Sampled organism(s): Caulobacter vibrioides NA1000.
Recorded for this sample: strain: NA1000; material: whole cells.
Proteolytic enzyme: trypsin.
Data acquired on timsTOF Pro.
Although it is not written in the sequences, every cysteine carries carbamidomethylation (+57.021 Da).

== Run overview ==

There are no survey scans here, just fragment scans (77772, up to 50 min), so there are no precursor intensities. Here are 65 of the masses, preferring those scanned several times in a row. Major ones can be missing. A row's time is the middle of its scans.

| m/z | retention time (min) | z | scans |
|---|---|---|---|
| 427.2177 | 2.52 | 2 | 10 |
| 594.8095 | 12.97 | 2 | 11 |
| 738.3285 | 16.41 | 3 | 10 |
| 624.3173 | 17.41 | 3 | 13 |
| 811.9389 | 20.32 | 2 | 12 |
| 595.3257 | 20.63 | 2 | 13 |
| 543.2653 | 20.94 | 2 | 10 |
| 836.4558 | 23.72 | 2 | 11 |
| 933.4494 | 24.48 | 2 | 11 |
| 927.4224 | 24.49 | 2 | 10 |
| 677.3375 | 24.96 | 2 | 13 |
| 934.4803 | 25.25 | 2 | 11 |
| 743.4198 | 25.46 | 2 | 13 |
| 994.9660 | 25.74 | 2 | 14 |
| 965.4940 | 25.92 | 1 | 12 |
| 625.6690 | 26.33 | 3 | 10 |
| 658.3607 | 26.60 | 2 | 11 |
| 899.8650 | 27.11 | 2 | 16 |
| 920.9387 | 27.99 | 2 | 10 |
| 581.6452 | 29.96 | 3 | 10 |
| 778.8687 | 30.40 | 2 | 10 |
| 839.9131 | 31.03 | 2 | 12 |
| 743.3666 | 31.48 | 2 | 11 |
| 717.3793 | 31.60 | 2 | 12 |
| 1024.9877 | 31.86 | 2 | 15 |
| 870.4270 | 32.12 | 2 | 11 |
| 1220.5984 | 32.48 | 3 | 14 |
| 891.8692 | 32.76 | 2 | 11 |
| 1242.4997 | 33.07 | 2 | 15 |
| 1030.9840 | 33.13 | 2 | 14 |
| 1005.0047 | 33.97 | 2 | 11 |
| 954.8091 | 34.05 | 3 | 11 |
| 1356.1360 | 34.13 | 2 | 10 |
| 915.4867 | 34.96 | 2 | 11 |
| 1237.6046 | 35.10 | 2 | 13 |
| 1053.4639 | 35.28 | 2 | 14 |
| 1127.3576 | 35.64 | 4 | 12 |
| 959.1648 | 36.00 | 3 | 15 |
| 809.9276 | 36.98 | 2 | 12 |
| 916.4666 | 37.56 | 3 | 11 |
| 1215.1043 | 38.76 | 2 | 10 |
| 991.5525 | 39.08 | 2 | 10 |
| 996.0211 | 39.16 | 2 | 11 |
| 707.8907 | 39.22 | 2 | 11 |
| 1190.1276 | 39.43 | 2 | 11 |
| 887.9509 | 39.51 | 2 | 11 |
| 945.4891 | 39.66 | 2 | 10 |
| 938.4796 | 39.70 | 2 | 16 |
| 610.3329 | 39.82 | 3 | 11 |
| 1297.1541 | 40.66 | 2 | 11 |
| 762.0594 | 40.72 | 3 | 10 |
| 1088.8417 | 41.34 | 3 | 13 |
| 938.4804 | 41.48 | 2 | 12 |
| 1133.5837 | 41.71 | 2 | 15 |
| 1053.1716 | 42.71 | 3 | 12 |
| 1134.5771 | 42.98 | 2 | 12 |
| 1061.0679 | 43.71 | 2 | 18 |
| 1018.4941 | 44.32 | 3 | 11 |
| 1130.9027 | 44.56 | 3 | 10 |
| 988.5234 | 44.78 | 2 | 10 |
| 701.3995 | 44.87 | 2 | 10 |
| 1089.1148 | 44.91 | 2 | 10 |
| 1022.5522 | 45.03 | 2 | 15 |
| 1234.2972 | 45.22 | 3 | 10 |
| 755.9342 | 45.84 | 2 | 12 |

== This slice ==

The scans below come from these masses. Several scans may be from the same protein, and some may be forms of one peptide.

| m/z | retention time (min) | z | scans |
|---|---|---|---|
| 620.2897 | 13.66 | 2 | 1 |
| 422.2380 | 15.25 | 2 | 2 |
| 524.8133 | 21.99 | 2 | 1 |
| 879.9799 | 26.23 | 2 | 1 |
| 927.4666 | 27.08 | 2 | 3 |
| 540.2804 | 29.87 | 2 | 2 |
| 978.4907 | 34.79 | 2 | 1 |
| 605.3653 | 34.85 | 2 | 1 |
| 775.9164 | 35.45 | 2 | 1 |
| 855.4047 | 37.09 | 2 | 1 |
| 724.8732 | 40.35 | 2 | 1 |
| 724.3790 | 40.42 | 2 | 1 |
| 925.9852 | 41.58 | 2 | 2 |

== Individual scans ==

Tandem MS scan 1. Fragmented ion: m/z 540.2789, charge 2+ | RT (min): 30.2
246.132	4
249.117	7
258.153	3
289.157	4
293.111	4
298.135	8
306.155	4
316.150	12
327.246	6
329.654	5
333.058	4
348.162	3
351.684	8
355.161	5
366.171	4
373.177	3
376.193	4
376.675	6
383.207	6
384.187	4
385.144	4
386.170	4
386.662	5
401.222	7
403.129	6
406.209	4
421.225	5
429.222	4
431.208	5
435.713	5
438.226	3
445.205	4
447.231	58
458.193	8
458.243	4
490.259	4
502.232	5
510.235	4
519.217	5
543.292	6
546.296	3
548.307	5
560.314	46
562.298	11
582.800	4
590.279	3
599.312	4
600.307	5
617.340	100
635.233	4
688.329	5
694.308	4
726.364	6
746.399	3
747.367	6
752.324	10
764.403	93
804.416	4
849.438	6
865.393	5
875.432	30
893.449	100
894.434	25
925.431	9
Top candidate: SVEFGLNASR
Conf.: almost certain, 99%
Source protein: TonB-dependent maltose outer membrane transporter malA (malA, A0A0H3C8W8)
Interpreted peaks:
893.449: y8
617.340: y6
764.403: y7
447.231: y4
560.314: y5
875.432: y8-H2O
316.150: b3
747.367: b7
543.292: y5-NH3
502.232: b5-H2O
600.307: y6-NH3
429.222: y4-H2O
445.205: b4-H2O
746.399: y7-H2O
438.226: y8-H2O 2+

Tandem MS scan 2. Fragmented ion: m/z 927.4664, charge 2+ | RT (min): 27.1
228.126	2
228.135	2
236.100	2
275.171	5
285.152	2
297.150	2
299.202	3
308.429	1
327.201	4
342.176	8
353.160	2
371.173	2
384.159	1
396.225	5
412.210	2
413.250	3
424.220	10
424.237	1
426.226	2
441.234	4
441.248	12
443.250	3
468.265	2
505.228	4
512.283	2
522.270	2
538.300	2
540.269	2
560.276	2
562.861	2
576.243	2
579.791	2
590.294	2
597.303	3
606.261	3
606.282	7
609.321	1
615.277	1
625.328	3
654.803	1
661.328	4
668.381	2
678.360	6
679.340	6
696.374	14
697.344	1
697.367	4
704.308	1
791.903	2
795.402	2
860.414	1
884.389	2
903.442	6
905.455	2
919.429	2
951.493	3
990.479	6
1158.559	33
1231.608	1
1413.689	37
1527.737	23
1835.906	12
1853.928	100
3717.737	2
Top candidate: GVAVNPSAPASPTVTDDGAK
Conf.: almost certain, 99%
Source protein: TonB-dependent maltose outer membrane transporter malA (malA, A0A0H3C8W8)
Interpreted peaks:
1853.928: precursor
1413.689: y15
1158.559: y12
1527.737: y16
696.374: b8
441.248: b5
424.220: b5-NH3
606.282: y6
678.360: b8-H2O
990.479: y10
679.340: b8-NH3
903.442: y9
275.171: y3
505.228: y5
327.201: b4
413.250: a5
951.493: b11
625.328: b7
228.135: b3
538.300: b6
579.791: y12 2+

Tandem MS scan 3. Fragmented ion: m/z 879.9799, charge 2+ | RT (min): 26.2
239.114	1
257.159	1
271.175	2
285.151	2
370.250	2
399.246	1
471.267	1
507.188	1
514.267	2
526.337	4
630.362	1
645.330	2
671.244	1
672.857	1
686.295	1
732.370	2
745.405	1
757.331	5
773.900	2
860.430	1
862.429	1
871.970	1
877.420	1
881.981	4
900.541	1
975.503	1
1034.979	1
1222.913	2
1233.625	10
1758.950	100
Top candidate: VIGGAKPYIQSNNLER
Conf.: highly likely, 90%
Source protein: TonB-dependent maltose outer membrane transporter malA (malA, A0A0H3C8W8)
Interpreted peaks:
1758.950: precursor
1233.625: y10
526.337: b6
514.267: y4-NH3
645.330: y5
773.900: y14 2+
732.370: y6
745.405: y13 2+
860.430: y7
672.857: y11-NH3 2+

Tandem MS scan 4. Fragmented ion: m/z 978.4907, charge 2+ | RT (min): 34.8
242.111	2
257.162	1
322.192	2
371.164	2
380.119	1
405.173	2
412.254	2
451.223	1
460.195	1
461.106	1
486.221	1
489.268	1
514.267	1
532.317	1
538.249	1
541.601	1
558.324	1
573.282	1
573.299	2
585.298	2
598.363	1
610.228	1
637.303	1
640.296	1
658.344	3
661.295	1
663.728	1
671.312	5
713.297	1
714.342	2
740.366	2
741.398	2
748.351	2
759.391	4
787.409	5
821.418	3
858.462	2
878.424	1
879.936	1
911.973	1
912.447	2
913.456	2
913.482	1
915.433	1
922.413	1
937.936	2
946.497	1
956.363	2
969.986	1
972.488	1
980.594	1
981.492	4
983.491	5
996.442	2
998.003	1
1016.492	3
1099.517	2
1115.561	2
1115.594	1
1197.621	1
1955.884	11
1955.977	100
Top candidate: TVDKESVVDAQIGYEFR
Conf.: highly likely, 90%
Source protein: TonB-dependent maltose outer membrane transporter malA (malA, A0A0H3C8W8)
Interpreted peaks:
1955.977: precursor
983.491: y8
671.312: y5
759.391: b7
858.462: b8
913.456: y7 isotope
912.447: y7
322.192: y2
748.351: y13-NH3 2+
878.424: y15 2+
451.223: y3
969.986: precursor-NH3 2+
573.282: b5

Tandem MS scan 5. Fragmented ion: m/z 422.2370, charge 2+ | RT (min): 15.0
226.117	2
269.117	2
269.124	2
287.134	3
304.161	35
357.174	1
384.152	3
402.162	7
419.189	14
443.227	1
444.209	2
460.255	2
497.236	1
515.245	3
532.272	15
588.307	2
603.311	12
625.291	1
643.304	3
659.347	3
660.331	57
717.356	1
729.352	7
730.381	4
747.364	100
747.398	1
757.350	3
Top candidate: IAAGAPTSR
Conf.: more likely than not, 80%
Other candidates: none of these - less likely, 20%
Source protein: TonB-dependent maltose outer membrane transporter malA (malA, A0A0H3C8W8), if the peptide is right
Interpreted peaks:
730.381: y8
659.347: y7
588.307: y6
460.255: y4
443.227: y4-NH3

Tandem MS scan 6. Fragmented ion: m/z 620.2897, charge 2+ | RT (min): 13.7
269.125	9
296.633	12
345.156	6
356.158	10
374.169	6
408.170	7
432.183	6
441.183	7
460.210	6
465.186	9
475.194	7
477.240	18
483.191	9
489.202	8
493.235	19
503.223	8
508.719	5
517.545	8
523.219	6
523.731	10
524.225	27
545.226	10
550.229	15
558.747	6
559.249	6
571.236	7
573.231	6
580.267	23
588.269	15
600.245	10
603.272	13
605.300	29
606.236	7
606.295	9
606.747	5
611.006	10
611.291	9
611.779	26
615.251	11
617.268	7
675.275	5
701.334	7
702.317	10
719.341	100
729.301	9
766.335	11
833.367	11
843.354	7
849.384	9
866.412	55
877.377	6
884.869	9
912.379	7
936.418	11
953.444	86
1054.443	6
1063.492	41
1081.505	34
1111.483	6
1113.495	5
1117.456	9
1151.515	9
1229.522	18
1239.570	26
Top candidate: ASQSFNQNTSR
Conf.: almost certain, 99%
Source protein: TonB-dependent maltose outer membrane transporter malA (malA, A0A0H3C8W8)
Interpreted peaks:
719.341: y6
953.444: y8
866.412: y7
1063.492: y9-H2O
1081.505: y9
605.300: y5
611.779: precursor-NH3 2+
1239.570: precursor
477.240: y4
588.269: y5-NH3
936.418: y8-NH3
356.158: b4-H2O
702.317: y6-NH3
269.125: b3-H2O
611.291: precursor-H2O 2+
849.384: y7-NH3
1151.515: y10-NH3
503.223: b5-H2O
617.268: b6-H2O
701.334: y6-H2O
877.377: b8
374.169: b4
460.210: y4-NH3

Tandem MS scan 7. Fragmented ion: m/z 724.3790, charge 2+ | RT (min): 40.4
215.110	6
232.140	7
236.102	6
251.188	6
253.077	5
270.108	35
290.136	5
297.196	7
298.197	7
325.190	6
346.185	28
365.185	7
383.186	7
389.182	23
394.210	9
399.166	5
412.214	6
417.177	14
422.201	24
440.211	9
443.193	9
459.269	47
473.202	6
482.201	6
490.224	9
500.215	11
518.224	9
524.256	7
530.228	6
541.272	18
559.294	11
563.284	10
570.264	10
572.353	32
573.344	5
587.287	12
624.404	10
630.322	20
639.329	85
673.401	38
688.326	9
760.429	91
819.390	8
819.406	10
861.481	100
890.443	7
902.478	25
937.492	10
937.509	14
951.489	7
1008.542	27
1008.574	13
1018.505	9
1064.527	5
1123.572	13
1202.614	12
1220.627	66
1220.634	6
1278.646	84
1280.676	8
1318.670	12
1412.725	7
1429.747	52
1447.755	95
Top candidate: GLGPDFTSTLLNGR
Conf.: almost certain, 99%
Source protein: TonB-dependent maltose outer membrane transporter malA (malA, A0A0H3C8W8)
Interpreted peaks:
861.481: y8
1447.755: precursor
760.429: y7
639.329: y12 2+
1220.627: y11
459.269: y4
673.401: y6
270.108: int. GPD
572.353: y5
346.185: y3
1008.542: y9
422.201: b5-H2O
630.322: y12-H2O 2+
417.177: int. GPDF
1123.572: y10
587.287: b6
1202.614: y11-H2O
440.211: b5
688.326: b7
232.140: y2
325.190: b4
290.136: int. TST

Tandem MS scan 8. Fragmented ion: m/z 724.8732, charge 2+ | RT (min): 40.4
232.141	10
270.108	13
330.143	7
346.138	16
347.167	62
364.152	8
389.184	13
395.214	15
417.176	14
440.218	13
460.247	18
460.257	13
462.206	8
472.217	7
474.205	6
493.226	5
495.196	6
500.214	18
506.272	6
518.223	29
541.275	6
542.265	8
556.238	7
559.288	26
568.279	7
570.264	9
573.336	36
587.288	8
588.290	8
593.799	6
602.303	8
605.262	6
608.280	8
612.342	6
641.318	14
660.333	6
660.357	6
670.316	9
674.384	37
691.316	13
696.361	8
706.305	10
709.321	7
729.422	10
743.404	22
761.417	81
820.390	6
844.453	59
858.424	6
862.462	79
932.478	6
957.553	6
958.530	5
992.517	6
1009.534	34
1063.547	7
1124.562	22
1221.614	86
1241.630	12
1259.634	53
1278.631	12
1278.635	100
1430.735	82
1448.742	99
Compared with scan 7, this peptide measures about 0.99 Da heavier. The peaks in common include that scan's b5, b6 and y2. Moved by the same mass: that scan's y3 to 347.167, y4 to 460.247, y5 to 573.336, y6 to 674.384, y7 to 761.417.
Top candidate: GLGPDFTSTLLN[Deamidated]GR
Conf.: almost certain, 98%
Source protein: TonB-dependent maltose outer membrane transporter malA (malA, A0A0H3C8W8)
Interpreted peaks:
1448.742: precursor
1221.614: y11
761.417: y7
862.462: y8
347.167: y3
844.453: y8-H2O
674.384: y6
573.336: y5
1009.534: y9
559.288: a6
1124.562: y10
743.404: y7-H2O
460.247: y4
346.138: int. DFT-H2O
417.176: int. GPDF
440.218: b5
270.108: int. GPD
1278.631: y12
232.141: y2
670.316: b7-H2O
602.303: y11-H2O 2+
696.361: y13 2+
364.152: int. DFT
587.288: b6
330.143: y3-NH3
992.517: y9-NH3

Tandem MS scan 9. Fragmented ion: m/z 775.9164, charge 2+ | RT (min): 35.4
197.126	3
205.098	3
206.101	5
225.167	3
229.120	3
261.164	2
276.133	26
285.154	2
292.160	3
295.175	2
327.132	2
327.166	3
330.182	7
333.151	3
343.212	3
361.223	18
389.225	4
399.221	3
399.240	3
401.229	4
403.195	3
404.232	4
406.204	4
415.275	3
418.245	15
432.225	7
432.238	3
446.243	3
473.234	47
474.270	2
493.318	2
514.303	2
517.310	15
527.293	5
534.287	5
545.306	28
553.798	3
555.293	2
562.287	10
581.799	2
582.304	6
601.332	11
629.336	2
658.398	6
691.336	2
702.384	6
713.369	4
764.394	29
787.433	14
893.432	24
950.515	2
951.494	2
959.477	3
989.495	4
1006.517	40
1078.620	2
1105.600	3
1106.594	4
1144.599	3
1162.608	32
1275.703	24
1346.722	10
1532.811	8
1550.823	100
Top candidate: FGAIGVLEYKPNDK
Conf.: almost certain, 99%
Source protein: TonB-dependent maltose outer membrane transporter malA (malA, A0A0H3C8W8)
Interpreted peaks:
1550.823: precursor
473.234: y4
1006.517: y8
1162.608: y10
764.394: y6
545.306: b6
276.133: b3
1275.703: y11
893.432: y7
361.223: a4
418.245: a5
517.310: a6
787.433: b8
601.332: y5
1346.722: y12
702.384: y13 2+
658.398: b7
527.293: b6-H2O
989.495: y8-NH3
1106.594: y9 isotope
389.225: b4
1105.600: y9
446.243: b5
399.221: int. GVLE
1144.599: y10-H2O
205.098: b2
327.132: int. PND
581.799: y10 2+
629.336: y11-H2O 2+
950.515: b9

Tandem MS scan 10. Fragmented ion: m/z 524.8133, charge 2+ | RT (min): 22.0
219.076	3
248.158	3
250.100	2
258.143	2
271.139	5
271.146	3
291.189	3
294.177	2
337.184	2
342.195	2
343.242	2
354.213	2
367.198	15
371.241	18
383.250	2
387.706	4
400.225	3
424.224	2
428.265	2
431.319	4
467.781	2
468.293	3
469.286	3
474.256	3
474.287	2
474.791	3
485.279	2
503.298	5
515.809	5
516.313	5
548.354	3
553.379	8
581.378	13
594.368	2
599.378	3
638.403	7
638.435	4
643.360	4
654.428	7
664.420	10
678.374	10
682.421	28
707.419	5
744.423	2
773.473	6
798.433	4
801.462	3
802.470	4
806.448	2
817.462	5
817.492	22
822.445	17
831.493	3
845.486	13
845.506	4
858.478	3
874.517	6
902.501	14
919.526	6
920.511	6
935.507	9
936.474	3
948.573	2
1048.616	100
Top candidate: TIRPLTYGK
Conf.: almost certain, 99%
Source protein: TonB-dependent maltose outer membrane transporter malA (malA, A0A0H3C8W8)
Interpreted peaks:
1048.616: precursor
682.421: b6
817.492: a7
371.241: b3
367.198: y3
902.501: b8
581.378: b5
845.486: b7
678.374: y6
664.420: b6-H2O
553.379: a5
654.428: a6
874.517: a8
516.313: precursor-H2O 2+ isotope
817.462: y7-NH3
515.809: precursor-H2O 2+
468.293: b4
291.189: b5 2+
343.242: a3
354.213: b3-NH3
474.287: y8 2+

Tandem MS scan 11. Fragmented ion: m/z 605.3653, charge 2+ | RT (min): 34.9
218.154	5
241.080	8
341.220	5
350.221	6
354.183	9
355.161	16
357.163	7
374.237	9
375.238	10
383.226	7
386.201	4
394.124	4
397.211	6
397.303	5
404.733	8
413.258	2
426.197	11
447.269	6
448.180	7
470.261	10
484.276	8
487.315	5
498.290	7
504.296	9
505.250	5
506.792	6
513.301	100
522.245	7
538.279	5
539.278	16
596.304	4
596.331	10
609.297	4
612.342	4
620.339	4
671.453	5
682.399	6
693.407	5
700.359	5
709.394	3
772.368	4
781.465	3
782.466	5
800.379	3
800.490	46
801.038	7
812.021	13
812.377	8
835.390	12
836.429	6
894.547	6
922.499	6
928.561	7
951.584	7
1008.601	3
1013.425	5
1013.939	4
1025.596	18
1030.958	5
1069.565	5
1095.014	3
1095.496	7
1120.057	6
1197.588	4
Top candidate: AIPQEAIIGVAK
Conf.: almost certain, 99%
Source protein: TonB-dependent maltose outer membrane transporter malA (malA, A0A0H3C8W8)
Interpreted peaks:
513.301: y10 2+
800.490: y8
1025.596: y10
355.161: int. PQE
539.278: b5
426.197: int. PQEA
504.296: y10-H2O 2+
374.237: y4
928.561: y9
218.154: y2
671.453: y7
341.220: int. IGVA
782.466: y8-H2O
487.315: y5

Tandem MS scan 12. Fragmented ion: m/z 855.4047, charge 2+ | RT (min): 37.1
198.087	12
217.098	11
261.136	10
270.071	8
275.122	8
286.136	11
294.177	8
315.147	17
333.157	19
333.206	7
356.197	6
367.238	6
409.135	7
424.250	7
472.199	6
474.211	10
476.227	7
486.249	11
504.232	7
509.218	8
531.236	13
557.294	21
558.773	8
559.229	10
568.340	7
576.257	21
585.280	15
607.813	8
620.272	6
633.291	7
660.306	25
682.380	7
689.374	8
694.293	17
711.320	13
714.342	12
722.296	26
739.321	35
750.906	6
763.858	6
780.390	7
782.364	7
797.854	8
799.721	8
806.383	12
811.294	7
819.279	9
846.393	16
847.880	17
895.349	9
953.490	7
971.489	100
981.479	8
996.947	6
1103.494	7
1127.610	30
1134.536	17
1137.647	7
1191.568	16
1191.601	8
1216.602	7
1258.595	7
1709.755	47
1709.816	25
Top candidate: FNAWGYPTINAANDR
Conf.: highly likely, 90%
Source protein: TonB-dependent maltose outer membrane transporter malA (malA, A0A0H3C8W8)
Interpreted peaks:
971.489: y9
739.321: b6
722.296: b6-NH3
660.306: y6
576.257: b5
333.157: b3
315.147: b3-H2O
1191.568: y11
846.393: precursor-H2O 2+
711.320: a6
486.249: y9 2+
559.229: b5-NH3
558.773: y10-H2O 2+
953.490: y9-H2O

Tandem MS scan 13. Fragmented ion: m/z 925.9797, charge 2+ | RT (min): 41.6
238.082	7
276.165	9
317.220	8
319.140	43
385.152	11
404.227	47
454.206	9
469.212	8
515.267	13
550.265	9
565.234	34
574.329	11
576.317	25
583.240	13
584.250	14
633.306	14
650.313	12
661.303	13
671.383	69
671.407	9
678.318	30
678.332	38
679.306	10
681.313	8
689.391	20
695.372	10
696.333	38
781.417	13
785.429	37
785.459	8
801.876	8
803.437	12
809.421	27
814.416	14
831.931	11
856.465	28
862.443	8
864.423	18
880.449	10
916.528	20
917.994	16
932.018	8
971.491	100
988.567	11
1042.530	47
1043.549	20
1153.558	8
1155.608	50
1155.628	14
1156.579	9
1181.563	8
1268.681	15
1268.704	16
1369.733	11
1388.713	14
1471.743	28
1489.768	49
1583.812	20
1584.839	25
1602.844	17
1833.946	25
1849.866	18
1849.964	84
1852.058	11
Top candidate: NGFYTLIADANPAVQTR
Conf.: almost certain, 99%
Source protein: TonB-dependent maltose outer membrane transporter malA (malA, A0A0H3C8W8)
Interpreted peaks:
971.491: y9
671.383: y6
1155.608: y11
1042.530: y10
404.227: y3
319.140: b3
696.333: b6
785.429: y7
565.234: b5-H2O
678.318: b6-H2O
856.465: y8
809.421: b7
1268.704: y12
583.240: b5
574.329: y5
831.931: y15-NH3 2+
1369.733: y13
880.449: b8
679.306: b6-NH3
276.165: y2
862.443: b8-H2O

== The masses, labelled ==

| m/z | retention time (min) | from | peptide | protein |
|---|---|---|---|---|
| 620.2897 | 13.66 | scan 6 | ASQSFNQNTSR | malA |
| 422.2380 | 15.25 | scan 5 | IAAGAPTSR (uncertain) | malA, if the peptide is right |
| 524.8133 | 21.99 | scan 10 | TIRPLTYGK | malA |
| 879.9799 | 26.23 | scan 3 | VIGGAKPYIQSNNLER | malA |
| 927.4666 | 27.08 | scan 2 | GVAVNPSAPASPTVTDDGAK | malA |
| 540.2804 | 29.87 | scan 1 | SVEFGLNASR | malA |
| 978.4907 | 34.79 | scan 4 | TVDKESVVDAQIGYEFR | malA |
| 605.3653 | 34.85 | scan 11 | AIPQEAIIGVAK | malA |
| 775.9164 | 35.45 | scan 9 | FGAIGVLEYKPNDK | malA |
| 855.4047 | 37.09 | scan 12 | FNAWGYPTINAANDR | malA |
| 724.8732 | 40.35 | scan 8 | GLGPDFTSTLLN[Deamidated]GR | malA |
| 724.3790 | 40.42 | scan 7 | GLGPDFTSTLLNGR | malA |
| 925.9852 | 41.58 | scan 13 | NGFYTLIADANPAVQTR | malA |

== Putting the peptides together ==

- Scans 1, 2, 3, 4, 6, 7, 8, 9, 10, 11, 12 and 13: 11 peptides of TonB-dependent maltose outer membrane transporter malA (malA, A0A0H3C8W8). These scans cover residues 112-125, 172-180, 239-283, 473-482, 509-520, 540-556, 599-618, 656-666 and 855-871 of its 921 residues. Scan 5 may belong here too.